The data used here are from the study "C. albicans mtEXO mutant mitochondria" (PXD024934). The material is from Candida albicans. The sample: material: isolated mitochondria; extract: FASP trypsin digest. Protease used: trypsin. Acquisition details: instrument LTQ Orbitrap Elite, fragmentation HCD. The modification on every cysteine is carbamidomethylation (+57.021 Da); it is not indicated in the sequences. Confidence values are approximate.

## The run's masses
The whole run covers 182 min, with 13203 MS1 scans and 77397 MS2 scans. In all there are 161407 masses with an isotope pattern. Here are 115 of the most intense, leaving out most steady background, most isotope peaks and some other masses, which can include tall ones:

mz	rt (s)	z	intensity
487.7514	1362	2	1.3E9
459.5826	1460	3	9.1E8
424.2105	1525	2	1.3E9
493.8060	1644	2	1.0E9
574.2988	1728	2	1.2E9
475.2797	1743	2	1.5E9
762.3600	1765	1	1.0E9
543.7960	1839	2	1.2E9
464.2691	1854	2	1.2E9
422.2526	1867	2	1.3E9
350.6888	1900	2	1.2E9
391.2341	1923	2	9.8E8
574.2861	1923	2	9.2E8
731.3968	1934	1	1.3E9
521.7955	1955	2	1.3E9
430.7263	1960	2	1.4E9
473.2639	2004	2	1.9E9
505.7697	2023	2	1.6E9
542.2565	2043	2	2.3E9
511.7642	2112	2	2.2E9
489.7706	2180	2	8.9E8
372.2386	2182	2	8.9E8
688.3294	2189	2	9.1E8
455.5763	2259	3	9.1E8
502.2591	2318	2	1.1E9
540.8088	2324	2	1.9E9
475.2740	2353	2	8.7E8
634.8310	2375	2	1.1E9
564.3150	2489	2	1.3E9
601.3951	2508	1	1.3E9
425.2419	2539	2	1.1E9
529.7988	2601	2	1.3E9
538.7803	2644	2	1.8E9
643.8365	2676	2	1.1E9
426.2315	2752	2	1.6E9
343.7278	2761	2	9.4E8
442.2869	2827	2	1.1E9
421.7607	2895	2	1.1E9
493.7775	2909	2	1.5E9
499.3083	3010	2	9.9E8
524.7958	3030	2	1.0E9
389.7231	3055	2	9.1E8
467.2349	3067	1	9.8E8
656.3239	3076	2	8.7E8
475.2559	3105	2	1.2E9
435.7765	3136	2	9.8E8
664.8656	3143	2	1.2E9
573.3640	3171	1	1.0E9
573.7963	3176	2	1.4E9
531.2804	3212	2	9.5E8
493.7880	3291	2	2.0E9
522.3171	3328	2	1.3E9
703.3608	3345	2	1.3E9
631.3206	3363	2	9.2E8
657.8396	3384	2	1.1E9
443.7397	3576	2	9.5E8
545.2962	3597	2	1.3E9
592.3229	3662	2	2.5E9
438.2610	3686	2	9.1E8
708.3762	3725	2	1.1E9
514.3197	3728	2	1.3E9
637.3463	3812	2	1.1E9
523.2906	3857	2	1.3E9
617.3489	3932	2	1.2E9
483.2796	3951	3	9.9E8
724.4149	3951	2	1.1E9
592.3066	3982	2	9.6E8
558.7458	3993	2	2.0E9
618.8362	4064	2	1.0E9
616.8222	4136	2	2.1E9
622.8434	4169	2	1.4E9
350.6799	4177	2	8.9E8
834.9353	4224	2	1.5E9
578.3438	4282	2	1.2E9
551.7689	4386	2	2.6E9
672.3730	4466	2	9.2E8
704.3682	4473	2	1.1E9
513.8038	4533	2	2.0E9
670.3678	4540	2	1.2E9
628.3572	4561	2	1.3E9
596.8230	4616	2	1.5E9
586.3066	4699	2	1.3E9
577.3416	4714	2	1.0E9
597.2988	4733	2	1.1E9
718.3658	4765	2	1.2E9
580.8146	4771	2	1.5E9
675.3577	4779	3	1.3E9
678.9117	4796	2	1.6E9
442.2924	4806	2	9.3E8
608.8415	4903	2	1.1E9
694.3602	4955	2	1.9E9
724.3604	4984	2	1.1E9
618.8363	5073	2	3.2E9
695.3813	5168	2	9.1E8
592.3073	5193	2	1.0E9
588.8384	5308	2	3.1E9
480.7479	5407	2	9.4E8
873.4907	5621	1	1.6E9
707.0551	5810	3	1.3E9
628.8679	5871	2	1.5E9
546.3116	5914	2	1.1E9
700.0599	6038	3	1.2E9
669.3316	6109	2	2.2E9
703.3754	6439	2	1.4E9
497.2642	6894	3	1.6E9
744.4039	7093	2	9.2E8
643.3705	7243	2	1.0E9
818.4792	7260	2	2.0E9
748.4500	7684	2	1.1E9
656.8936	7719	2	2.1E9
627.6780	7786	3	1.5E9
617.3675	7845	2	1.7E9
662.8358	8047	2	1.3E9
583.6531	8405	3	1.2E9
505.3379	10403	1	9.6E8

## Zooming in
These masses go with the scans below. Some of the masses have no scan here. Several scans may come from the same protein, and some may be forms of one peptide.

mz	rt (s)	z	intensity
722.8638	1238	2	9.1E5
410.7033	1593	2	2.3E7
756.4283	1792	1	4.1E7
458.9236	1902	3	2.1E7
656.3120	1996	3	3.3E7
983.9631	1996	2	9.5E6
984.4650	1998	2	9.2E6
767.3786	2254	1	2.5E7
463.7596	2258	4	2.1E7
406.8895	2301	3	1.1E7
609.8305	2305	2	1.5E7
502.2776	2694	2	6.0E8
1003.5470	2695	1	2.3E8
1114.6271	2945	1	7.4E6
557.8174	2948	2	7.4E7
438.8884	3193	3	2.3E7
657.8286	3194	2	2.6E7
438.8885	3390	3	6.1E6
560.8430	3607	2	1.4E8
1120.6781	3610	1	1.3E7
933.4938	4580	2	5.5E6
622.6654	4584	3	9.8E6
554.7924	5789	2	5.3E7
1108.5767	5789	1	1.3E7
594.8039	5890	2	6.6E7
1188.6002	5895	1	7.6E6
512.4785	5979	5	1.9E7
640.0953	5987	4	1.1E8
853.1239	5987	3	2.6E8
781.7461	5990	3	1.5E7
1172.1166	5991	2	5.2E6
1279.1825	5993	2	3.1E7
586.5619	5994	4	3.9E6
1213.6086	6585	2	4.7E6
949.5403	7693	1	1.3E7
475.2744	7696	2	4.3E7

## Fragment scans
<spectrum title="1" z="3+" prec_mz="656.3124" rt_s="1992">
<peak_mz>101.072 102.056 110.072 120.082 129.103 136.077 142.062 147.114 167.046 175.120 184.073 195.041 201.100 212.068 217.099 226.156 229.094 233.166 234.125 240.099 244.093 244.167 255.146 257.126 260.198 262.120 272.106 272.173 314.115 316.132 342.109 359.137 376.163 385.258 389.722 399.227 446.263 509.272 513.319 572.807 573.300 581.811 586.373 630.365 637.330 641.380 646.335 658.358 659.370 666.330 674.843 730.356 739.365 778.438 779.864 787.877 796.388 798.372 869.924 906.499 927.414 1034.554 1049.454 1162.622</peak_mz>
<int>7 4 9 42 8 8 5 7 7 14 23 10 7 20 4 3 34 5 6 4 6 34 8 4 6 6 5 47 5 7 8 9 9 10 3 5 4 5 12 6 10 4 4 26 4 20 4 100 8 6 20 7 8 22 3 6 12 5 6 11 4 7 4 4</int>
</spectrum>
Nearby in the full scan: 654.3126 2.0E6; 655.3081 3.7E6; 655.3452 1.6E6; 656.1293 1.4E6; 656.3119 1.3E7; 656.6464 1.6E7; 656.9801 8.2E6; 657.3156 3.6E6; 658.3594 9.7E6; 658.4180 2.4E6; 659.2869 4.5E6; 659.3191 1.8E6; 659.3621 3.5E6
Candidate sequences:
* NNFNEGEQQQHQQIPR, secure, 99%
Assigned peaks: {"immonium Q": 101.072, "immonium E": 102.056, "immonium H": 110.072, "immonium F": 120.082, "y(1)+": 175.120, "a(2)+": 201.100, "b(2)-NH3+": 212.068, "b(2)+": 229.094, "internal NF-CO": 234.125, "internal NE": 244.093, "y(2)-NH3+": 255.146, "internal QQ": 257.126, "internal NF": 262.120, "y(2)+": 272.173, "b(3)-NH3+": 359.137, "b(3)+": 376.163, "y(3)+": 385.258, "y(6)++": 389.722, "y(8)-NH3++": 509.272, "y(4)+": 513.319, "y(9)-NH3++": 573.300, "y(9)++": 581.811, "y(10)-H2O++": 637.330, "y(5)+": 641.380, "y(10)++": 646.335, "y(11)-NH3++": 666.330, "y(11)++": 674.843, "y(12)-H2O++": 730.356, "y(12)++": 739.365, "y(6)+": 778.438, "y(13)-NH3++": 787.877, "y(13)++": 796.388, "y(14)++": 869.924, "y(7)+": 906.499, "y(8)+": 1034.554, "y(9)+": 1162.622}

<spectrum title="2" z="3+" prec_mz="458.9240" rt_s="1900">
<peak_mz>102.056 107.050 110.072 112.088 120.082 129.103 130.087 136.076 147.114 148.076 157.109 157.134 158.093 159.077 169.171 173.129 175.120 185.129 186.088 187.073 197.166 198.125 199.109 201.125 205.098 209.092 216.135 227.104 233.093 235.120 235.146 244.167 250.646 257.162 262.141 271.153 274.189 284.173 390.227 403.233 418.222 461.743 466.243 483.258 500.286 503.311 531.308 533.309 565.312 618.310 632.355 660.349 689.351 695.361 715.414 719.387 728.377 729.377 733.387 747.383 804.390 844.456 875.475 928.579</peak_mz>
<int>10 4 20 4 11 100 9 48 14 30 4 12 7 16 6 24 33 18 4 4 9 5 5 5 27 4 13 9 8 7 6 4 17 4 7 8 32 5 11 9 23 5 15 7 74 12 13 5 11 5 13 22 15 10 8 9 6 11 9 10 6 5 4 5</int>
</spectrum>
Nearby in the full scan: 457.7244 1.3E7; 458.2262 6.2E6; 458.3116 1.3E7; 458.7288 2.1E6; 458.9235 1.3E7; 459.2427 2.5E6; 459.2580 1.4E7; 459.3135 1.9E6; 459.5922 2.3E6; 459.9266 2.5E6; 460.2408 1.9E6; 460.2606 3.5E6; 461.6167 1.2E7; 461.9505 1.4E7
Candidate sequences:
* RNFIESKPEVR, secure, 99%
Assigned peaks: {"immonium E": 102.056, "immonium R-NH3": 112.088, "immonium F": 120.082, "y(1)-H2O+": 157.109, "y(1)-NH3+": 158.093, "y(1)+": 175.120, "y(4)++": 250.646, "y(2)-NH3+": 257.162, "b(2)+": 271.153, "y(2)+": 274.189, "a(3)+": 390.227, "y(3)+": 403.233, "b(3)+": 418.222, "y(4)-NH3+": 483.258, "y(4)+": 500.286, "a(4)+": 503.311, "b(4)+": 531.308, "a(5)+": 632.355, "b(5)+": 660.349, "y(6)+": 715.414, "a(6)+": 719.387, "b(6)-H2O+": 729.377, "b(6)+": 747.383, "y(7)+": 844.456, "b(7)+": 875.475}

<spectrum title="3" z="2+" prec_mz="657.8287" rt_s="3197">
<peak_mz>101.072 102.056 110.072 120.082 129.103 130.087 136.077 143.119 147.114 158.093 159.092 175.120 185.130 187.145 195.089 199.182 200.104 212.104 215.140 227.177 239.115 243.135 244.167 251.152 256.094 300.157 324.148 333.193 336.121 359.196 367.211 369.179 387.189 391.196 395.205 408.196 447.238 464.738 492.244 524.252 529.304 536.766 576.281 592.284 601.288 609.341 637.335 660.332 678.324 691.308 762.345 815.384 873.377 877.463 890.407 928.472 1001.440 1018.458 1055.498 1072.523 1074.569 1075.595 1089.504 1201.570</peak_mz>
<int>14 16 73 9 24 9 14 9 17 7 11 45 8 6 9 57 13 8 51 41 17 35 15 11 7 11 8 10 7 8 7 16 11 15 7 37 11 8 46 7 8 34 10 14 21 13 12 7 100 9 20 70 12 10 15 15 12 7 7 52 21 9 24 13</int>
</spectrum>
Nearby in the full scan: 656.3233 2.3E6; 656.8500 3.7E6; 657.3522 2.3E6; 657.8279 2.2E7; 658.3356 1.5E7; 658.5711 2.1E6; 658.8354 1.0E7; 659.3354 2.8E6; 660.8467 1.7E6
Candidate sequences:
* LEGSLHWTSER, secure, 99%
Assigned peaks: {"immonium E": 102.056, "immonium H": 110.072, "y(1)-NH3+": 158.093, "immonium W": 159.092, "y(1)+": 175.120, "a(2)+": 215.140, "b(2)+": 243.135, "internal LH": 251.152, "b(3)+": 300.157, "internal HW": 324.148, "a(4)+": 359.196, "b(4)-H2O+": 369.179, "b(4)+": 387.189, "y(3)+": 391.196, "internal GSLH": 395.205, "y(6)++": 408.196, "y(7)++": 464.738, "y(4)+": 492.244, "y(9)++": 536.766, "y(10)-H2O++": 592.284, "y(10)++": 601.288, "a(6)+": 609.341, "b(6)+": 637.335, "y(5)+": 678.324, "y(6)+": 815.384, "y(7)+": 928.472, "y(9)-NH3+": 1055.498, "y(9)+": 1072.523, "y(10)+": 1201.570}

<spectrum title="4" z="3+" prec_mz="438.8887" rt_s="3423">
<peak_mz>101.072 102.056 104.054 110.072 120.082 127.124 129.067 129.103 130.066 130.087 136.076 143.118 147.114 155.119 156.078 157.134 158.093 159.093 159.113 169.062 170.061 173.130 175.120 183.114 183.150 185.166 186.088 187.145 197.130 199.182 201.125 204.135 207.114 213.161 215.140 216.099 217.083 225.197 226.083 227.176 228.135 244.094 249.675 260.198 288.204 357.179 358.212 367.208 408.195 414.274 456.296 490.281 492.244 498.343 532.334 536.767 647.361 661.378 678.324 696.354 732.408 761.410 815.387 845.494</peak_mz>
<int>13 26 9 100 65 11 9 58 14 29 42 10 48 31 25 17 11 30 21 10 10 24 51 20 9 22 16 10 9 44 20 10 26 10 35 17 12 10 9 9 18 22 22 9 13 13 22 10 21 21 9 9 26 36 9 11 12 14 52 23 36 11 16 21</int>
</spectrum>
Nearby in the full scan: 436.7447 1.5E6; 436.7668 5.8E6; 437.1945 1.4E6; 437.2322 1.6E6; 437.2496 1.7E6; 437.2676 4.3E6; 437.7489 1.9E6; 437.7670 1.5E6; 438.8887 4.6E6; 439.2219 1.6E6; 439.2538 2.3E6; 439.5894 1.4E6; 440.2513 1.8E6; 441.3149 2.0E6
Same neutral mass as scan 3, at another charge, but 4 min later. Shared peaks include that scan's y(1)+, y(4)+, y(5)+, y(6)+, y(6)++ and y(9)++.
Candidate sequences:
* LEGSLHWTSER, secure, 99%
Assigned peaks: {"immonium E": 102.056, "immonium H": 110.072, "y(1)-NH3+": 158.093, "immonium W": 159.093, "y(1)+": 175.120, "a(2)+": 215.140, "y(6)++": 408.195, "y(4)+": 492.244, "y(9)++": 536.767, "y(5)+": 678.324, "y(6)+": 815.387}

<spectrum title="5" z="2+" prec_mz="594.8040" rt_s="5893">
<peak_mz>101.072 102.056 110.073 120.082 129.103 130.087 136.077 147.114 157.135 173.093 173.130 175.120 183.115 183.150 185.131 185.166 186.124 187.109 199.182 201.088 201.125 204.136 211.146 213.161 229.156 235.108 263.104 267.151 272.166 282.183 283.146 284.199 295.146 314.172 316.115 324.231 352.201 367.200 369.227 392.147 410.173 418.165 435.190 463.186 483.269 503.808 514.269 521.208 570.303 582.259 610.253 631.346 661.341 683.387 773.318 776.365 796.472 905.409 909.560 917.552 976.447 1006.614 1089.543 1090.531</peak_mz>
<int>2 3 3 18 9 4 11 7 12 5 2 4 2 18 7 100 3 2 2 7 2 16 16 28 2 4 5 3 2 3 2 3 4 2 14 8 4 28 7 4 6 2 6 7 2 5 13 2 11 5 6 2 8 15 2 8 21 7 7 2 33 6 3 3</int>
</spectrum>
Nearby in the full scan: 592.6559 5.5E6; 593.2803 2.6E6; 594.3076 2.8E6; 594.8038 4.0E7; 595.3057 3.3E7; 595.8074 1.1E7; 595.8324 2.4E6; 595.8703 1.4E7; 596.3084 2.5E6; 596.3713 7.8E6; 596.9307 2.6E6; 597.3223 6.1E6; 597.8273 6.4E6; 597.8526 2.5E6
Candidate sequences:
* VIAEDFFYGK, secure, 99%
Assigned peaks: {"immonium E": 102.056, "immonium F": 120.082, "y(1)-H2O+": 129.103, "y(1)-NH3+": 130.087, "immonium Y": 136.077, "y(1)+": 147.114, "internal IA-CO": 157.135, "internal AE-CO": 173.093, "internal IA": 185.131, "a(2)+": 185.166, "y(2)-H2O+": 186.124, "y(2)-NH3+": 187.109, "internal AE": 201.088, "y(2)+": 204.136, "b(2)+": 213.161, "internal DF-CO": 235.108, "internal DF": 263.104, "internal FF-CO": 267.151, "b(3)+": 284.199, "internal FF": 295.146, "internal IAE": 314.172, "internal AED": 316.115, "y(3)+": 367.200, "internal EDF": 392.147, "internal DFF": 410.173, "internal AEDF": 463.186, "y(4)+": 514.269, "y(5)+": 661.341, "y(6)+": 776.365, "y(7)+": 905.409, "y(8)+": 976.447}

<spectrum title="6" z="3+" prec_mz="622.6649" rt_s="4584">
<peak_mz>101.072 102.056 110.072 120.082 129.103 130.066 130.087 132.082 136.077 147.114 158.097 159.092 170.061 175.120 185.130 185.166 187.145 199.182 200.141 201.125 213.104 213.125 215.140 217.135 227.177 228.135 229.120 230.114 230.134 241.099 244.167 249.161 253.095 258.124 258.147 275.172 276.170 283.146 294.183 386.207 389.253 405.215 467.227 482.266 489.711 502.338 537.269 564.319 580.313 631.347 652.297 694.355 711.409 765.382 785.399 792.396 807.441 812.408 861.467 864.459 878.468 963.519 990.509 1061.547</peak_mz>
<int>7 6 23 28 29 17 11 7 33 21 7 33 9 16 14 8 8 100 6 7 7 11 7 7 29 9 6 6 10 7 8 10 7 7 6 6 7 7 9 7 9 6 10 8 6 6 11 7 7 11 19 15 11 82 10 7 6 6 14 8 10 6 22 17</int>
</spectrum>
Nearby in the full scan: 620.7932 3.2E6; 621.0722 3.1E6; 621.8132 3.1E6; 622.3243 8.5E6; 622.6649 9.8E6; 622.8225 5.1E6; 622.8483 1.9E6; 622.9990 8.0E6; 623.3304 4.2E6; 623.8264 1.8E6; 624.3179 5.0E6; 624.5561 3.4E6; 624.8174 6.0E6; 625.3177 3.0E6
Candidate sequences:
* TLHDININSNLNLEQK, secure, 99%
Assigned peaks: {"immonium Q": 101.072, "immonium E": 102.056, "immonium H": 110.072, "y(1)-H2O+": 129.103, "y(1)-NH3+": 130.087, "y(1)+": 147.114, "a(2)+": 187.145, "b(2)+": 215.140, "y(2)-NH3+": 258.147, "y(2)+": 275.172, "y(3)-H2O+": 386.207, "b(4)+": 467.227, "b(5)+": 580.313, "y(5)+": 631.347, "b(6)+": 694.355, "b(7)+": 807.441, "b(9)-H2O+": 990.509}

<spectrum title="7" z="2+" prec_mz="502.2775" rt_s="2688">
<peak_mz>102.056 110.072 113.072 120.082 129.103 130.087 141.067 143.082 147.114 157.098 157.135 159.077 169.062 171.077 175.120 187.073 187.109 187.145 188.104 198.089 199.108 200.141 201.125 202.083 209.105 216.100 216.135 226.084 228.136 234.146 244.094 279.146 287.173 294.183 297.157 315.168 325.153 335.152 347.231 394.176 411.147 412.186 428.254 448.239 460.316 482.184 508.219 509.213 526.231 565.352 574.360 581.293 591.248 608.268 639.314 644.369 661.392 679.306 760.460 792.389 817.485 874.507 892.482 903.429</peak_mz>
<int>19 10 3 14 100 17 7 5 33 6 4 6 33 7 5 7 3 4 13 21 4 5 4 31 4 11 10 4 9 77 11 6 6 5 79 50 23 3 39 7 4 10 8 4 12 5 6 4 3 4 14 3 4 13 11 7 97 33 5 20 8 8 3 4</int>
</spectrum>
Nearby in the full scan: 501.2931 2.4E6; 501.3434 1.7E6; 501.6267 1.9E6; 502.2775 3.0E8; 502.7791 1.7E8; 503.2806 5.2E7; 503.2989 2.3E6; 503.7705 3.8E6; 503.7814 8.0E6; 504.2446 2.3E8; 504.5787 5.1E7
Candidate sequences:
* EGGVSNIISK, secure, 99%
Assigned peaks: {"a(1)+": 102.056, "y(1)-H2O+": 129.103, "y(1)-NH3+": 130.087, "y(1)+": 147.114, "internal GV": 157.098, "a(2)+": 159.077, "b(2)-H2O+": 169.062, "b(2)+": 187.073, "internal VS": 187.109, "internal NI-CO": 200.141, "internal IS": 201.125, "internal SN": 202.083, "a(3)+": 216.100, "y(2)-H2O+": 216.135, "b(3)-H2O+": 226.084, "internal NI": 228.136, "y(2)+": 234.146, "b(3)+": 244.094, "internal SNI-H2O": 297.157, "internal SNI": 315.168, "b(4)-H2O+": 325.153, "y(3)+": 347.231, "b(5)-H2O+": 412.186, "internal SNII": 428.254, "y(4)+": 460.316, "b(6)-H2O+": 526.231, "y(5)+": 574.360, "b(7)-H2O+": 639.314, "y(6)-NH3+": 644.369, "y(6)+": 661.392, "y(7)+": 760.460, "y(8)+": 817.485, "y(9)+": 874.507}

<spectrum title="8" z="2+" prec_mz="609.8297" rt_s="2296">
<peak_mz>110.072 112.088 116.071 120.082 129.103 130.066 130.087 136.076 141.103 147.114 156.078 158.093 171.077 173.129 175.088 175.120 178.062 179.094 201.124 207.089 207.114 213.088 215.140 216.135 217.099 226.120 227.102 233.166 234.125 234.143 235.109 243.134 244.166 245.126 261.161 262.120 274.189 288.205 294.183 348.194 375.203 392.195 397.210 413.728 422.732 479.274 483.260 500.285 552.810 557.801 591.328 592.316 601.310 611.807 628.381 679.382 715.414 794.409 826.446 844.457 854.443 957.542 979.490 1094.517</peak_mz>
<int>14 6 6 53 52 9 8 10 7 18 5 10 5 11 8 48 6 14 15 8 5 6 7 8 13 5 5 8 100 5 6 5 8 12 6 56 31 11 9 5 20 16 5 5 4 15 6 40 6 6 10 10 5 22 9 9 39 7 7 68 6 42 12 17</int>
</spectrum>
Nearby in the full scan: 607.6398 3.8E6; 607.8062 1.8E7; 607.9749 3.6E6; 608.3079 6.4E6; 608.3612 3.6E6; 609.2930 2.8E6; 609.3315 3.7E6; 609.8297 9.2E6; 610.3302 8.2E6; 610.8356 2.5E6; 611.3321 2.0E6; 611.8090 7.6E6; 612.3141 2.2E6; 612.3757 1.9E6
Against scan 2, this peptide measures about 156.11 Da lighter. Recurring here: that scan's y(1)+, y(2)+, y(4)+, y(6)+ and y(7)+. Shifted by that mass: scan 2's b(3)+ to 262.120 (b(2)+ here), b(4)+ to 375.203 (b(3)+ here).
Candidate sequences:
* NFIESKPEVR, secure, 99%
Assigned peaks: {"immonium R-NH3": 112.088, "immonium F": 120.082, "y(1)-NH3+": 158.093, "y(1)+": 175.120, "internal IE-CO": 215.140, "internal SK": 216.135, "internal PE": 227.102, "internal FI-CO": 233.166, "a(2)+": 234.125, "internal IE": 243.134, "internal FI": 261.161, "b(2)+": 262.120, "y(2)+": 274.189, "b(3)+": 375.203, "y(7)-H2O++": 413.728, "y(7)++": 422.732, "y(8)++": 479.274, "y(4)-NH3+": 483.260, "y(4)+": 500.285, "y(9)++": 552.810, "y(5)+": 628.381, "y(6)+": 715.414, "y(7)-H2O+": 826.446, "y(7)+": 844.457, "y(8)+": 957.542}

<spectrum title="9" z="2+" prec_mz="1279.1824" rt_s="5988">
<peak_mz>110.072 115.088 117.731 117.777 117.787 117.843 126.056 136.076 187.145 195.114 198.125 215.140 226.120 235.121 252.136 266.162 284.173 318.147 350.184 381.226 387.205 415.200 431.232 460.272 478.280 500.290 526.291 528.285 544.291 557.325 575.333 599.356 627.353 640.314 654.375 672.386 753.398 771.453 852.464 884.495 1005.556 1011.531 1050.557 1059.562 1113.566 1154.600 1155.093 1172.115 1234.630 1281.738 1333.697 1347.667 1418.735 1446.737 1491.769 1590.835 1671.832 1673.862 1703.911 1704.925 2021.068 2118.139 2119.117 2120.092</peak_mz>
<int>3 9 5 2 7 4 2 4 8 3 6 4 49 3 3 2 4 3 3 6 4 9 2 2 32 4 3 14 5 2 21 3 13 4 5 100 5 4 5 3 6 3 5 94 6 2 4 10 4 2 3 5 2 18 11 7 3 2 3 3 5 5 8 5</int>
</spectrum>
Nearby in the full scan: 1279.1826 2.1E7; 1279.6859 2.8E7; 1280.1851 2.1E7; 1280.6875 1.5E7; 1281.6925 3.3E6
Candidate sequences:
* TIPQPPGYIVGTVNDAYVPPPPHK, secure, 99%
Assigned peaks: {"immonium H": 110.072, "immonium Y": 136.076, "a(2)+": 187.145, "internal PP": 195.114, "internal PQ-CO": 198.125, "b(2)+": 215.140, "internal PQ": 226.120, "internal PH": 235.121, "internal PPG": 252.136, "y(2)-H2O+": 266.162, "y(2)+": 284.173, "internal PGY": 318.147, "y(3)+": 381.226, "internal PPGY": 415.200, "internal PGYI": 431.232, "y(4)-H2O+": 460.272, "y(4)+": 478.280, "internal PPGYI": 528.285, "y(5)+": 575.333, "internal PPGYIV": 627.353, "internal PQPPGY": 640.314, "y(6)+": 672.386, "y(7)+": 771.453, "y(16)++": 852.464, "y(9)+": 1005.556, "y(20)-H2O++": 1050.557, "y(20)++": 1059.562, "y(22)++": 1172.115, "y(11)+": 1234.630, "y(12)+": 1333.697, "y(14)+": 1491.769, "y(15)+": 1590.835, "y(16)+": 1703.911, "y(16)+ M+1": 1704.925, "y(19)+": 2021.068}

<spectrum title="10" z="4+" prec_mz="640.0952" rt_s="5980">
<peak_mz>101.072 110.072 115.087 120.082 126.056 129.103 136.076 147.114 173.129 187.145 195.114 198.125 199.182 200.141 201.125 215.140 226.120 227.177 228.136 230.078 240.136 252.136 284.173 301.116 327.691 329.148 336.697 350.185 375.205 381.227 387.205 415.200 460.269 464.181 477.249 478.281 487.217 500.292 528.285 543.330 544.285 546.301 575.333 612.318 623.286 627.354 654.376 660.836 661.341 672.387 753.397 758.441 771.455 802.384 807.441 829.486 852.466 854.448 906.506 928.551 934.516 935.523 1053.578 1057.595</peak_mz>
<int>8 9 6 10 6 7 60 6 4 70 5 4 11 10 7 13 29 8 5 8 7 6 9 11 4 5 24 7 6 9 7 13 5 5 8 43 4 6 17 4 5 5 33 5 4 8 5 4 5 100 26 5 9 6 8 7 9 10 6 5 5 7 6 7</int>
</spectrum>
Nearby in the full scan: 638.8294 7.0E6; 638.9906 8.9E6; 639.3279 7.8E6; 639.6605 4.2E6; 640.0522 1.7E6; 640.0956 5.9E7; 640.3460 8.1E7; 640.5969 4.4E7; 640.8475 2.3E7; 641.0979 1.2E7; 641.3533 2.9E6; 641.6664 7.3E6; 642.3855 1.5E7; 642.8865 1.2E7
Same neutral mass as scan 9, at another charge and at about the same time. The peaks in common include scan 9's b(2)+, y(2)+, y(3)+, y(4)+, y(5)+, y(6)+, y(7)+ and y(16)++.
Candidate sequences:
* TIPQPPGYIVGTVNDAYVPPPPHK, probable, 90%
Assigned peaks: {"immonium Q": 101.072, "immonium H": 110.072, "y(1)-H2O+": 129.103, "immonium Y": 136.076, "y(1)+": 147.114, "internal TV-CO": 173.129, "a(2)+": 187.145, "internal PP": 195.114, "internal PQ-CO": 198.125, "internal TV": 201.125, "b(2)+": 215.140, "internal PQ": 226.120, "internal ND": 230.078, "internal PPG": 252.136, "y(2)+": 284.173, "internal NDA": 301.116, "internal VND": 329.148, "y(6)++": 336.697, "y(3)+": 381.227, "internal PPGY": 415.200, "y(4)-H2O+": 460.269, "internal NDAY": 464.181, "internal PQPPG": 477.249, "y(4)+": 478.281, "internal PPGYI": 528.285, "y(5)+": 575.333, "internal PPGYIV": 627.354, "y(6)+": 672.387, "y(7)+": 771.455, "y(16)++": 852.466, "b(8)+": 854.448, "y(8)+": 934.516}

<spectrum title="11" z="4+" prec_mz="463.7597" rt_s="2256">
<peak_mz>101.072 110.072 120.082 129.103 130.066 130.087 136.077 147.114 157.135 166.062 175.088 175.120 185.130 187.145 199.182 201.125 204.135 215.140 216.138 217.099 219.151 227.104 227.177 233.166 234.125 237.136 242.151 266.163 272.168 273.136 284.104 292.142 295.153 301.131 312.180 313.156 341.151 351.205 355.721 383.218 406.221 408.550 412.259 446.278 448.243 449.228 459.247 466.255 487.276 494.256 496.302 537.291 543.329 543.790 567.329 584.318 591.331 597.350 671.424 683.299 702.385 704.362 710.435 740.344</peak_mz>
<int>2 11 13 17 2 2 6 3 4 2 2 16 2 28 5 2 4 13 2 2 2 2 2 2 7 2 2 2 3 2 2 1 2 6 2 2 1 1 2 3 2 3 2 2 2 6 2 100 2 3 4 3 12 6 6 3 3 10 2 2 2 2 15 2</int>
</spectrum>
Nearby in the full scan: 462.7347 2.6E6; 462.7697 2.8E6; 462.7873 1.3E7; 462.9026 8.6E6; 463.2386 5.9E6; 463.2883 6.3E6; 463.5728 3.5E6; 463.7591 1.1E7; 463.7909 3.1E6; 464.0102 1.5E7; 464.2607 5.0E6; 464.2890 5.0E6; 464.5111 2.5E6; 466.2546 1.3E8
Candidate sequences:
* NFIESKPEVHKPTVAR, favoured, 70%
Assigned peaks: {"immonium H": 110.072, "immonium F": 120.082, "y(1)+": 175.120, "a(2)+": 234.125, "y(5)++": 272.168, "y(4)+": 446.278, "y(5)+": 543.329, "y(10)++": 567.329, "y(6)+": 671.424}

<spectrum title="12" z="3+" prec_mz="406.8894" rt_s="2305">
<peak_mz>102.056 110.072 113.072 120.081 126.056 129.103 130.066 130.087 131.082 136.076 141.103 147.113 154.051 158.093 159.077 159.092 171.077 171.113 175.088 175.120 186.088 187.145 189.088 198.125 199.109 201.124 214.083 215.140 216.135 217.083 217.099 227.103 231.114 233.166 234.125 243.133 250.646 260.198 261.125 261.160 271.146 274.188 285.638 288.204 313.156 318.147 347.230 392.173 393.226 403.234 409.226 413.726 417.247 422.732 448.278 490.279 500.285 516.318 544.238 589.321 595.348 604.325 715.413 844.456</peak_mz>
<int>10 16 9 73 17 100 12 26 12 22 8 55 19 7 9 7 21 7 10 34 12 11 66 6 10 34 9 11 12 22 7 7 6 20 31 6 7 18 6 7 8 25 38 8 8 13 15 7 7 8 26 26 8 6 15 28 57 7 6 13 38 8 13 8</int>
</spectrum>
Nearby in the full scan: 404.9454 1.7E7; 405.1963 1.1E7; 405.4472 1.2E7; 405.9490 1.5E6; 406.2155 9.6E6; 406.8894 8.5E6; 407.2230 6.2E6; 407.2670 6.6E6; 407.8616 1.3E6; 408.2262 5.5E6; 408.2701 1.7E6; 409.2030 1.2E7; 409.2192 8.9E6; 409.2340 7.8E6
The same neutral mass as scan 8, at another charge and at about the same time. The peaks in common include that scan's y(1)+, y(2)+, y(4)+, y(6)+, y(7)+ and y(7)++.
Candidate sequences:
* NFIESKPEVR, secure, 99%
Assigned peaks: {"immonium E": 102.056, "immonium F": 120.081, "y(1)-NH3+": 158.093, "y(1)+": 175.120, "a(2)+": 234.125, "y(4)++": 250.646, "y(2)+": 274.188, "y(3)+": 403.234, "y(7)-H2O++": 413.726, "y(7)++": 422.732, "y(4)+": 500.285, "y(6)+": 715.413, "y(7)+": 844.456}

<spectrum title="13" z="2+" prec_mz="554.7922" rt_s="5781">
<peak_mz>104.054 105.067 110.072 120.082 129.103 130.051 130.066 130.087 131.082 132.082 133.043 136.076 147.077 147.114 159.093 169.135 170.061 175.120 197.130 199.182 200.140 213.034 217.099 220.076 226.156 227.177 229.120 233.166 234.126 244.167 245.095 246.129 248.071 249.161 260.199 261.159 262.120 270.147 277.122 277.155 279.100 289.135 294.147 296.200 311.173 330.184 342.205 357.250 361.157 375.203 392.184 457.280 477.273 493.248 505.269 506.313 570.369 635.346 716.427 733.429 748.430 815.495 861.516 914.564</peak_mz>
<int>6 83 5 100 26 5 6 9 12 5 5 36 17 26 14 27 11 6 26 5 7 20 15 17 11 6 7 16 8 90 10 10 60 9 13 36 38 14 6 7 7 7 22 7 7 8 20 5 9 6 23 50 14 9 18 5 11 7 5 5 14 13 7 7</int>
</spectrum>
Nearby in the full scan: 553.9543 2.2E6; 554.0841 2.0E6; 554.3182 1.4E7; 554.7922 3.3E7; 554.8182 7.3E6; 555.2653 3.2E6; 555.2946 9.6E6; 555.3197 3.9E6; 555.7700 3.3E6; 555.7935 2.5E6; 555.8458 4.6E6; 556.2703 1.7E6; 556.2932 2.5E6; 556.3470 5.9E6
Candidate sequences:
* SCIIDYIPK, secure, 99%
Assigned peaks: {"y(1)-H2O+": 129.103, "y(1)-NH3+": 130.087, "immonium C(cam)": 133.043, "immonium Y": 136.076, "y(1)+": 147.114, "a(2)+": 220.076, "y(2)-H2O+": 226.156, "y(2)+": 244.167, "b(2)+": 248.071, "internal IID": 342.205, "y(3)+": 357.250, "b(3)+": 361.157, "internal IDY": 392.184, "internal IIDY": 505.269, "y(5)+": 635.346, "y(6)+": 748.430, "y(7)+": 861.516}
Likely co-fragmented peptide: FNLYIPVNK (2+, m/z 554.32): y(2)+ 261.159, b(2)+ 262.120, b(3)+ 375.203, y(4)+ 457.280, y(5)+ 570.369, y(6)+ 733.429

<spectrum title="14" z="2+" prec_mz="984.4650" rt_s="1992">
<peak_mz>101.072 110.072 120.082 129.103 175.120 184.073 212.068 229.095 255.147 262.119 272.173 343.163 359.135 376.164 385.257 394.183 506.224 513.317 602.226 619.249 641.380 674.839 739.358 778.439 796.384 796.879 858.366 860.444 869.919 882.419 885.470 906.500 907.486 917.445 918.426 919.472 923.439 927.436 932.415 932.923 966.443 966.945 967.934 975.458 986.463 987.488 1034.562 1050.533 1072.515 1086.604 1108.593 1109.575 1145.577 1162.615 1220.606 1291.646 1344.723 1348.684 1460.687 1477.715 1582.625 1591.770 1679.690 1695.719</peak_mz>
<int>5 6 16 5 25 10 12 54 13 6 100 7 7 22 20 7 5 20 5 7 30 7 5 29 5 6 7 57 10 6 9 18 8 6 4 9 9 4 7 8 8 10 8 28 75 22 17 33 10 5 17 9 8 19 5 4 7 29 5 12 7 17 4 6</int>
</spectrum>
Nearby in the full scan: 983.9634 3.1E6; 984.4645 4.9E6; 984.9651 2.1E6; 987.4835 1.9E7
Candidate sequences:
* NNFNEGEQQQHQQIPR selected as M+1, secure, 99%
Assigned peaks: {"immonium Q": 101.072, "immonium H": 110.072, "immonium F": 120.082, "y(1)+": 175.120, "b(2)-NH3+": 212.068, "b(2)+": 229.095, "y(2)-NH3+": 255.147, "internal NF": 262.119, "y(2)+": 272.173, "b(3)-NH3+": 359.135, "b(3)+": 376.164, "y(3)+": 385.257, "internal QQH": 394.183, "y(4)+": 513.317, "b(5)-NH3+": 602.226, "b(5)+": 619.249, "y(5)+": 641.380, "y(11)++": 674.839, "y(12)++": 739.358, "y(6)+": 778.439, "y(13)++": 796.384, "y(13)++ M+1": 796.879, "y(14)++": 869.919, "y(7)+": 906.500, "y(15)-NH3++": 918.426, "prec-NH3++": 975.458, "y(8)+": 1034.562, "y(9)-NH3+": 1145.577, "y(9)+": 1162.615, "y(10)+": 1291.646, "y(11)+": 1348.684, "y(12)-NH3+": 1460.687, "y(12)+": 1477.715, "y(13)+": 1591.770}

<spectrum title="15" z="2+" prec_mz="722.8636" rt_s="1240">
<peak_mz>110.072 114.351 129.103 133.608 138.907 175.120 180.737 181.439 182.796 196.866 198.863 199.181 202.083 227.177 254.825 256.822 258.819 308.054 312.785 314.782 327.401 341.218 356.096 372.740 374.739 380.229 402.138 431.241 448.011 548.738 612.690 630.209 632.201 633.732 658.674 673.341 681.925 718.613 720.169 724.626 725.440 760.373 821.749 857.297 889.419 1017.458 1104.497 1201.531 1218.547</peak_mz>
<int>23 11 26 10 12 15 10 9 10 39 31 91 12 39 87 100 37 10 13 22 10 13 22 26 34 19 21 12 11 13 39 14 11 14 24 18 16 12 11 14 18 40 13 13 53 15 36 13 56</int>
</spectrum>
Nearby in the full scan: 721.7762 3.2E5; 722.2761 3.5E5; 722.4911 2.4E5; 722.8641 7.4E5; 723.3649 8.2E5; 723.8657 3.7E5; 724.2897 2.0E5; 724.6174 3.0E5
Candidate sequences:
* IINSQESQNQQR, secure, 99%
Assigned peaks: {"y(1)+": 175.120, "a(2)+": 199.181, "b(2)+": 227.177, "b(3)+": 341.218, "y(3)+": 431.241, "y(5)+": 673.341, "y(6)+": 760.373, "y(7)+": 889.419, "y(8)+": 1017.458, "y(9)+": 1104.497, "y(10)-NH3+": 1201.531, "y(10)+": 1218.547}

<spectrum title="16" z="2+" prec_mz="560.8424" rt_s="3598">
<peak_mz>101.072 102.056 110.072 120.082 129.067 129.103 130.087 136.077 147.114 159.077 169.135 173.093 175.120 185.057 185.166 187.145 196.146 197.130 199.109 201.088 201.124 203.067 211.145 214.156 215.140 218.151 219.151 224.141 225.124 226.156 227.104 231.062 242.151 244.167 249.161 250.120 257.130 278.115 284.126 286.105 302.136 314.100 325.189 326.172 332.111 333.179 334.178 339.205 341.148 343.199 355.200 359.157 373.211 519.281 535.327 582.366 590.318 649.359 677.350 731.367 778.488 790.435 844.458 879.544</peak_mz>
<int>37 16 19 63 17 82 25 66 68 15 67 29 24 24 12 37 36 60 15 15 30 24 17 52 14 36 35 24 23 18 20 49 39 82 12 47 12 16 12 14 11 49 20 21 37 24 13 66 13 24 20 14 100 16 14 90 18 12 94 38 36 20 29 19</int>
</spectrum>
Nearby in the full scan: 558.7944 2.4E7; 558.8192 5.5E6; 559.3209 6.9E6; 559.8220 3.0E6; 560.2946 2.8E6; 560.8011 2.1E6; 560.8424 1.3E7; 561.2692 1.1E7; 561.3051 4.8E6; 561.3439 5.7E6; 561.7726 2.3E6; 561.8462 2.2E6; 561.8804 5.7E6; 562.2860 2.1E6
Candidate sequences:
* QLTPVPLQPK, secure, 99%
Assigned peaks: {"a(1)+": 101.072, "y(1)-H2O+": 129.103, "y(1)-NH3+": 130.087, "y(1)+": 147.114, "a(2)+": 214.156, "b(2)-H2O+": 224.141, "b(2)-NH3+": 225.124, "y(2)-H2O+": 226.156, "b(2)+": 242.151, "y(2)+": 244.167, "b(3)-H2O+": 325.189, "b(3)-NH3+": 326.172, "internal PLQ": 339.205, "b(3)+": 343.199, "y(3)-NH3+": 355.200, "internal PVPLQ": 535.327, "y(5)+": 582.366, "y(7)+": 778.488}
Likely co-fragmented peptide: DDTISASVDAK (2+, m/z 561.27): y(2)+ 218.151, b(2)+ 231.062, b(3)+ 332.111, y(3)+ 333.179, y(5)+ 519.281, y(6)+ 590.318, y(7)+ 677.350, y(8)+ 790.435

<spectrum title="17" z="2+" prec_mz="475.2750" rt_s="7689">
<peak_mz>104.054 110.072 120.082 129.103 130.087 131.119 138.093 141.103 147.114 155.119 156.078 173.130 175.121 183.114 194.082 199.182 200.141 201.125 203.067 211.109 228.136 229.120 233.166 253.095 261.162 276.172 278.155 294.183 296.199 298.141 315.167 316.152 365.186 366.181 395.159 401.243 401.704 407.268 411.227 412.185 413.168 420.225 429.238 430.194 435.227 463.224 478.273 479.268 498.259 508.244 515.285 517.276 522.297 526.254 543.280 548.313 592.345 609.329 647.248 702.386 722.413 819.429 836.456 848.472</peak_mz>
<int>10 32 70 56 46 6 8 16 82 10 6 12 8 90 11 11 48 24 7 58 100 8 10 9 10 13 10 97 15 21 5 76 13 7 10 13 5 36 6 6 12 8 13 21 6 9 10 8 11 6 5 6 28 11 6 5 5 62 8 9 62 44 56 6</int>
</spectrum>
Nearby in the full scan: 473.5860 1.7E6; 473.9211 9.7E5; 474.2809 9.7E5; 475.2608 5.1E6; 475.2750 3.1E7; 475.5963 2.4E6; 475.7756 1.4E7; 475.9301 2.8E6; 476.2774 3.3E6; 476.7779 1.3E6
Candidate sequences:
* LNLSDLFK, secure, 99%
Assigned peaks: {"immonium F": 120.082, "y(1)-H2O+": 129.103, "y(1)-NH3+": 130.087, "y(1)+": 147.114, "internal LS-CO": 173.130, "internal LS-H2O": 183.114, "a(2)+": 200.141, "internal LS": 201.125, "internal SD": 203.067, "b(2)-NH3+": 211.109, "b(2)+": 228.136, "internal DL": 229.120, "internal LF-CO": 233.166, "internal LF": 261.162, "y(2)-H2O+": 276.172, "y(2)+": 294.183, "internal LSD-H2O": 298.141, "internal NLS": 315.167, "internal LSD": 316.152, "y(3)+": 407.268, "b(4)-NH3+": 411.227, "internal LSDL": 429.238, "internal NLSD": 430.194, "internal SDLF": 463.224, "a(5)+": 515.285, "y(4)+": 522.297, "b(5)-NH3+": 526.254, "b(5)+": 543.280, "y(5)+": 609.329, "y(6)+": 722.413, "y(7)-NH3+": 819.429, "y(7)+": 836.456}

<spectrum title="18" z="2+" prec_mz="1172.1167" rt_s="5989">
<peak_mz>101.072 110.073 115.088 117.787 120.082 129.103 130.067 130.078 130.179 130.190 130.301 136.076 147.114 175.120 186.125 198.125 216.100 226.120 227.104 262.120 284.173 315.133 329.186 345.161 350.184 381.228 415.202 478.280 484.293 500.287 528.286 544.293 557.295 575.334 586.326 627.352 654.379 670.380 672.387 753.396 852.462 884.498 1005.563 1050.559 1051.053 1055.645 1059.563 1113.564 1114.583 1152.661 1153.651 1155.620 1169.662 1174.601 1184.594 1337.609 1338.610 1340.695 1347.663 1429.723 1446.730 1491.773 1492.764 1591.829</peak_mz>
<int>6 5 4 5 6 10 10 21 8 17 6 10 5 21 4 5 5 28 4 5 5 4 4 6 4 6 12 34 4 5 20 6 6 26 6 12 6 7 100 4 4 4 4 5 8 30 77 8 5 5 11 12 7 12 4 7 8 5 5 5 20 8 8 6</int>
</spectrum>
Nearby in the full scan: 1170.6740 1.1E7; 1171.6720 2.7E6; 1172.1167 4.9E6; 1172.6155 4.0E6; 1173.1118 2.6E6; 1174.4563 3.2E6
Compared with scan 9, the neutral mass is about 214.13 Da lighter. The two peak together, so the shorter may have broken off the longer in the ion source. Recurring here: scan 9's y(2)+, y(3)+, y(4)+, y(5)+, y(6)+, y(9)+, y(14)+ and y(20)++.
Candidate sequences:
* PQPPGYIVGTVNDAYVPPPPHK, probable, 90%
Assigned peaks: {"immonium Q": 101.072, "immonium H": 110.073, "y(1)-H2O+": 129.103, "immonium Y": 136.076, "y(1)+": 147.114, "a(2)+": 198.125, "b(2)+": 226.120, "y(2)+": 284.173, "y(3)+": 381.228, "internal PPGY": 415.202, "y(4)+": 478.280, "internal PPGYI": 528.286, "y(5)+": 575.334, "internal PPGYIV": 627.352, "y(6)+": 672.387, "b(7)+": 753.396, "b(8)+": 852.462, "y(9)+": 1005.563, "y(20)-H2O++": 1050.559, "y(20)-NH3++": 1051.053, "y(20)++": 1059.563, "y(21)-H2O++": 1114.583, "y(14)+": 1491.773, "y(14)+ M+1": 1492.764}

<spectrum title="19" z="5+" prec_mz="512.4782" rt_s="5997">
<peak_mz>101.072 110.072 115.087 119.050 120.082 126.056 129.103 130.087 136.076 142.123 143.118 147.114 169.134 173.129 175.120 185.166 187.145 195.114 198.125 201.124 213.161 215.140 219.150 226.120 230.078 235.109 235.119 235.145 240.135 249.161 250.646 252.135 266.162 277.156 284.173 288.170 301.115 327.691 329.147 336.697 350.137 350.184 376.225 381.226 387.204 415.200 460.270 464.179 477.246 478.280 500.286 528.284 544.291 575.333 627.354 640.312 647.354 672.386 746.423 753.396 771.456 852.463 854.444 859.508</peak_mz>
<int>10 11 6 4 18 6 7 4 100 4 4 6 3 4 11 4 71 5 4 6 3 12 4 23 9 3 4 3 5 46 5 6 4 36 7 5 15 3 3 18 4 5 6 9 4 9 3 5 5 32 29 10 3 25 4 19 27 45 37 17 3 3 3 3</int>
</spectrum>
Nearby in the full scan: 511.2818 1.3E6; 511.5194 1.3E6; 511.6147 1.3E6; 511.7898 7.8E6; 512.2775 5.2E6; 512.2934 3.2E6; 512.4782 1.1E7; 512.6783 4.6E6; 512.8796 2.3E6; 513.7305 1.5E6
Candidate sequences:
* TIPQPPGYIVGTVNDAYVPPPPHK selected as M+1, probable, 90%
Assigned peaks: {"immonium Q": 101.072, "immonium H": 110.072, "y(1)-H2O+": 129.103, "y(1)-NH3+": 130.087, "immonium Y": 136.076, "y(1)+": 147.114, "internal TV-CO": 173.129, "internal IV-CO": 185.166, "a(2)+": 187.145, "internal PP": 195.114, "internal PQ-CO": 198.125, "internal TV": 201.124, "internal IV": 213.161, "b(2)+": 215.140, "internal PQ": 226.120, "internal ND": 230.078, "internal AY": 235.109, "internal PH": 235.119, "internal YI-CO": 249.161, "internal PPG": 252.135, "y(2)-H2O+": 266.162, "internal YI": 277.156, "y(2)+": 284.173, "y(5)++": 288.170, "internal NDA": 301.115, "internal VND": 329.147, "y(6)++": 336.697, "internal DAY": 350.137, "internal YIV": 376.225, "y(3)+": 381.226, "internal PPGY": 415.200, "y(4)-H2O+": 460.270, "internal NDAY": 464.179, "internal PQPPG": 477.246, "y(4)+": 478.280, "internal PPGYI": 528.284, "y(5)+": 575.333, "internal PPGYIV": 627.354, "internal PQPPGY": 640.312, "y(6)+": 672.386, "y(7)+": 771.456, "y(16)++": 852.463, "b(8)+": 854.444}

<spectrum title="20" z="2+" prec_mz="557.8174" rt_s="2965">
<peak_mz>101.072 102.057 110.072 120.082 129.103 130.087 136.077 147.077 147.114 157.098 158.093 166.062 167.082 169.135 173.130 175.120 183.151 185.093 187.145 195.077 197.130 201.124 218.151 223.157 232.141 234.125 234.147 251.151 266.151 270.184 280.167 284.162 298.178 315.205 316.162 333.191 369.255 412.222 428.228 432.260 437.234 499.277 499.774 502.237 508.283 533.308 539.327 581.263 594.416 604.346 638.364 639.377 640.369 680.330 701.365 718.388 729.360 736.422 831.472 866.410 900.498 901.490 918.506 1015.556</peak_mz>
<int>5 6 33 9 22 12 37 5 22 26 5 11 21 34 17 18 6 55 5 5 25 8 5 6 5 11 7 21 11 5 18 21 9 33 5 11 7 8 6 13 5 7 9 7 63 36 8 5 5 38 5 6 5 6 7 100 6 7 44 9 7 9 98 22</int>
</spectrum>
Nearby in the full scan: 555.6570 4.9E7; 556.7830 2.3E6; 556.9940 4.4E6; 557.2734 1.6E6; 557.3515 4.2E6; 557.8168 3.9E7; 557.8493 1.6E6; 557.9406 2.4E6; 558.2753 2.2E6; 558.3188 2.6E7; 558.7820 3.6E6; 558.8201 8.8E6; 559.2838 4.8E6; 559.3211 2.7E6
Candidate sequences:
* VPSINATVASR, secure, 99%
Assigned peaks: {"internal PS-CO": 157.098, "y(1)-NH3+": 158.093, "internal PS-H2O": 167.082, "a(2)+": 169.135, "internal SI-CO": 173.130, "y(1)+": 175.120, "internal PS": 185.093, "b(2)+": 197.130, "internal SI": 201.124, "b(3)-H2O+": 266.151, "internal PSI-H2O": 280.167, "b(3)+": 284.162, "internal PSI": 298.178, "y(3)-NH3+": 316.162, "y(3)+": 333.191, "internal PSIN": 412.222, "y(4)+": 432.260, "y(10)-H2O++": 499.277, "y(10)-NH3++": 499.774, "y(10)++": 508.283, "y(5)+": 533.308, "y(6)+": 604.346, "y(7)-NH3+": 701.365, "y(7)+": 718.388, "y(8)+": 831.472, "y(9)-H2O+": 900.498, "y(9)+": 918.506, "y(10)+": 1015.556}

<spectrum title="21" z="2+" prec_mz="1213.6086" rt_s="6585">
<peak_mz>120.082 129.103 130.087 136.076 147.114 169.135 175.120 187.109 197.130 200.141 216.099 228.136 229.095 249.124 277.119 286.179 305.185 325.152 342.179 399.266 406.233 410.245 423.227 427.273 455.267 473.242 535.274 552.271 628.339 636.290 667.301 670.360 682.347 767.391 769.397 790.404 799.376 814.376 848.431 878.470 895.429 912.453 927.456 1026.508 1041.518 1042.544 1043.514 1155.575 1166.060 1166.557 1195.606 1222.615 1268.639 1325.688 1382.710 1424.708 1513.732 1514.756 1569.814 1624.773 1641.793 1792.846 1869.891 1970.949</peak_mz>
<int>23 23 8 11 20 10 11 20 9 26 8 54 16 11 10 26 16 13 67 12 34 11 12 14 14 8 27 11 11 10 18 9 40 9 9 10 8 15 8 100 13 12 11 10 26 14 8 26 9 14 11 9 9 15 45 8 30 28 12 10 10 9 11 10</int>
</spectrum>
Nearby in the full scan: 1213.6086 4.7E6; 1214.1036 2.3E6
Candidate sequences: unassigned
A peptide near this m/z would explain some peaks: LNNITNNQMGGLNYPVFETSAK (2+, m/z 1213.10): y(1)+ 147.114, b(2)+ 228.136, b(3)+ 342.179, y(4)+ 406.233, y(5)+ 535.274, b(8)+ 912.453, y(10)+ 1155.575, y(14)+ 1513.732, y(15)+ 1641.793, y(17)+ 1869.891

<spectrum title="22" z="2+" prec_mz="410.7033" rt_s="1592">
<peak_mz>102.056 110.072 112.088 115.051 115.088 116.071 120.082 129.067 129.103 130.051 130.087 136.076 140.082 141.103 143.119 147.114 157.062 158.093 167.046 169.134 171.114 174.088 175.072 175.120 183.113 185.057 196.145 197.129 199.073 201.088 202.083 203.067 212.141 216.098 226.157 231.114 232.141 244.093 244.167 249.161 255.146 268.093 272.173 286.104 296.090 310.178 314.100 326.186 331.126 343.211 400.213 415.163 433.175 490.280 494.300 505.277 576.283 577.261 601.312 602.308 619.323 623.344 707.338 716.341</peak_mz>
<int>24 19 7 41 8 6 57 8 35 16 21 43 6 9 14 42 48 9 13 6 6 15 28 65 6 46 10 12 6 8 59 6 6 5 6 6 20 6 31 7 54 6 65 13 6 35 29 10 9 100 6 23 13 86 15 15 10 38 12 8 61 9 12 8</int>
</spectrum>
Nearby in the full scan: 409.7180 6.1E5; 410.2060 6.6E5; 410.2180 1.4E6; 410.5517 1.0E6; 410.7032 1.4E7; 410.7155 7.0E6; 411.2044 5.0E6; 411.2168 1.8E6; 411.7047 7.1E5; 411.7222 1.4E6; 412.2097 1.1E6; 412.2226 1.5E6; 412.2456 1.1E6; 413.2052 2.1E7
Candidate sequences:
* SNEFAPR, secure, 99%
Assigned peaks: {"immonium E": 102.056, "immonium R-NH3": 112.088, "immonium F": 120.082, "y(1)-NH3+": 158.093, "a(2)+": 174.088, "y(1)+": 175.120, "b(2)-NH3+": 185.057, "b(2)+": 202.083, "internal NE-CO": 216.098, "internal NE": 244.093, "y(2)-NH3+": 255.146, "y(2)+": 272.173, "b(3)-NH3+": 314.100, "y(3)-NH3+": 326.186, "b(3)+": 331.126, "y(3)+": 343.211, "y(4)+": 490.280, "y(5)-H2O+": 601.312, "y(5)+": 619.323, "y(6)-NH3+": 716.341}

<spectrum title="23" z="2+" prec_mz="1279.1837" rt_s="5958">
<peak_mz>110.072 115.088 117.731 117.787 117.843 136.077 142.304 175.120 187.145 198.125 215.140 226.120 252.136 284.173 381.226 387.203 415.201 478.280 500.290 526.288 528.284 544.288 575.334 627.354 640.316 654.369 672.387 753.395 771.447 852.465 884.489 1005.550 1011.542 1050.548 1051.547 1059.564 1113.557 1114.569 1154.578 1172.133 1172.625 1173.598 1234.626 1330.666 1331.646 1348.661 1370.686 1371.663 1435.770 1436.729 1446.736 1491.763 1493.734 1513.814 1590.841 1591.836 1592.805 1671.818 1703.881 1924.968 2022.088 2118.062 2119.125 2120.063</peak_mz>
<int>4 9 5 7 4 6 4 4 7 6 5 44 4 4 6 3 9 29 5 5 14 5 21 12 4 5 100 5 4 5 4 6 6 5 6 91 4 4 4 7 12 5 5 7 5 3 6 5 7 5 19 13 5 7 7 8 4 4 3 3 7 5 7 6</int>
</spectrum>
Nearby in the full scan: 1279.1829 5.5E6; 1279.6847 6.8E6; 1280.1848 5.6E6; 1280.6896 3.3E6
The same neutral mass as scan 10, in a different charge state and at about the same time. Shared peaks include scan 10's b(2)+, y(2)+, y(3)+, y(4)+, y(5)+, y(6)+, y(7)+ and y(16)++.
Candidate sequences:
* TIPQPPGYIVGTVNDAYVPPPPHK, secure, 99%
Assigned peaks: {"immonium H": 110.072, "immonium Y": 136.077, "a(2)+": 187.145, "internal PQ-CO": 198.125, "b(2)+": 215.140, "internal PQ": 226.120, "internal PPG": 252.136, "y(2)+": 284.173, "y(3)+": 381.226, "internal PPGY": 415.201, "y(4)+": 478.280, "internal PPGYI": 528.284, "y(5)+": 575.334, "internal PPGYIV": 627.354, "internal PQPPGY": 640.316, "y(6)+": 672.387, "y(7)+": 771.447, "y(16)++": 852.465, "y(9)+": 1005.550, "y(20)-H2O++": 1050.548, "y(20)++": 1059.564, "y(21)-H2O++": 1114.569, "y(22)++": 1172.133, "y(22)++ M+1": 1172.625, "y(11)+": 1234.626, "y(14)+": 1491.763, "y(15)+": 1590.841, "y(15)+ M+1": 1591.836}

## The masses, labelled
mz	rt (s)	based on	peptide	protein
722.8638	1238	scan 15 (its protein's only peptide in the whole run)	IINSQESQNQQR	Fungal specific transcription factor domain family protein (A0A8H6BYL4) (rests on one peptide)
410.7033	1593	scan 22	SNEFAPR	Uncharacterized protein (A0A1D8PDC7)
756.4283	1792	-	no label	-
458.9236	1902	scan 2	RNFIESKPEVR	a variant or close relative of Uncharacterized protein (A0A1D8PDC7)
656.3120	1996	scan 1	NNFNEGEQQQHQQIPR	Uncharacterized protein (A0A1D8PDC7)
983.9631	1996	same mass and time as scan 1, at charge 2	NNFNEGEQQQHQQIPR	Uncharacterized protein (A0A1D8PDC7)
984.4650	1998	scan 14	NNFNEGEQQQHQQIPR selected as M+1	Uncharacterized protein (A0A1D8PDC7)
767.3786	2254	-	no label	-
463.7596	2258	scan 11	NFIESKPEVHKPTVAR (uncertain)	Uncharacterized protein (A0A1D8PDC7), if the peptide is right
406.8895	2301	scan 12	NFIESKPEVR	a variant or close relative of Uncharacterized protein (A0A1D8PDC7)
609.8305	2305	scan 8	NFIESKPEVR	a variant or close relative of Uncharacterized protein (A0A1D8PDC7)
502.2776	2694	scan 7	EGGVSNIISK	Succinate dehydrogenase [ubiquinone] cytochrome b small subunit (A0A1D8PD61)
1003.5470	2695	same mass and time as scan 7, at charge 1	EGGVSNIISK	Succinate dehydrogenase [ubiquinone] cytochrome b small subunit (A0A1D8PD61)
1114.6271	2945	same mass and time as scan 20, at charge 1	VPSINATVASR	Uncharacterized protein (A0A1D8PDC7)
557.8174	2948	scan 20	VPSINATVASR	Uncharacterized protein (A0A1D8PDC7)
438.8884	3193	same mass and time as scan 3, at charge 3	LEGSLHWTSER	Succinate dehydrogenase [ubiquinone] cytochrome b small subunit (A0A1D8PD61)
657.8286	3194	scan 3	LEGSLHWTSER	Succinate dehydrogenase [ubiquinone] cytochrome b small subunit (A0A1D8PD61)
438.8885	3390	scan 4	LEGSLHWTSER	Succinate dehydrogenase [ubiquinone] cytochrome b small subunit (A0A1D8PD61)
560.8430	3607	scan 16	QLTPVPLQPK	Uncharacterized protein (A0A1D8PDC7)
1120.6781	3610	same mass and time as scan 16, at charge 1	QLTPVPLQPK	Uncharacterized protein (A0A1D8PDC7)
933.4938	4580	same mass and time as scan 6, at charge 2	TLHDININSNLNLEQK	a variant or close relative of Uncharacterized protein (A0A1D8PDC7)
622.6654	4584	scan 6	TLHDININSNLNLEQK	a variant or close relative of Uncharacterized protein (A0A1D8PDC7)
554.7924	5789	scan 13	SCIIDYIPK	Succinate dehydrogenase [ubiquinone] cytochrome b small subunit (A0A1D8PD61)
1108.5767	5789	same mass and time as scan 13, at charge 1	SCIIDYIPK	Succinate dehydrogenase [ubiquinone] cytochrome b small subunit (A0A1D8PD61)
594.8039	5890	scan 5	VIAEDFFYGK	Uncharacterized protein (A0A1D8PDC7)
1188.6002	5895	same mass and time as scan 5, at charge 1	VIAEDFFYGK	Uncharacterized protein (A0A1D8PDC7)
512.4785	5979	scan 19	TIPQPPGYIVGTVNDAYVPPPPHK selected as M+1	Succinate dehydrogenase [ubiquinone] cytochrome b small subunit (A0A1D8PD61)
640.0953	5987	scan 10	TIPQPPGYIVGTVNDAYVPPPPHK	Succinate dehydrogenase [ubiquinone] cytochrome b small subunit (A0A1D8PD61)
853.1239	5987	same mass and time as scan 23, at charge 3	TIPQPPGYIVGTVNDAYVPPPPHK	Succinate dehydrogenase [ubiquinone] cytochrome b small subunit (A0A1D8PD61)
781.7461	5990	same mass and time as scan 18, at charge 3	PQPPGYIVGTVNDAYVPPPPHK	Succinate dehydrogenase [ubiquinone] cytochrome b small subunit (A0A1D8PD61)
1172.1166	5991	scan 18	PQPPGYIVGTVNDAYVPPPPHK	Succinate dehydrogenase [ubiquinone] cytochrome b small subunit (A0A1D8PD61)
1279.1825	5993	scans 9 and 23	TIPQPPGYIVGTVNDAYVPPPPHK	Succinate dehydrogenase [ubiquinone] cytochrome b small subunit (A0A1D8PD61)
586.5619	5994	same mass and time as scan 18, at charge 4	PQPPGYIVGTVNDAYVPPPPHK	Succinate dehydrogenase [ubiquinone] cytochrome b small subunit (A0A1D8PD61)
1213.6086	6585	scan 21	no label	-
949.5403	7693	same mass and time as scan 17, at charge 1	LNLSDLFK	Uncharacterized protein (A0A1D8PDC7)
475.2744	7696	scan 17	LNLSDLFK	Uncharacterized protein (A0A1D8PDC7)

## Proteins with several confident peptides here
- Scans 1, 2, 5, 6, 8, 12, 14, 16, 17, 20 and 22: 9 peptides of Uncharacterized protein (CAALFM_C104600CA, A0A1D8PDC7) or of its close relatives. Scan 11 may belong here too.
- Scans 3, 4, 7, 9, 10, 13, 18, 19 and 23: 5 peptides of Succinate dehydrogenase [ubiquinone] cytochrome b small subunit (CAALFM_C103940WA, A0A1D8PD61). These scans cover residues 40-74, 116-124 and 156-165 of its 169 residues.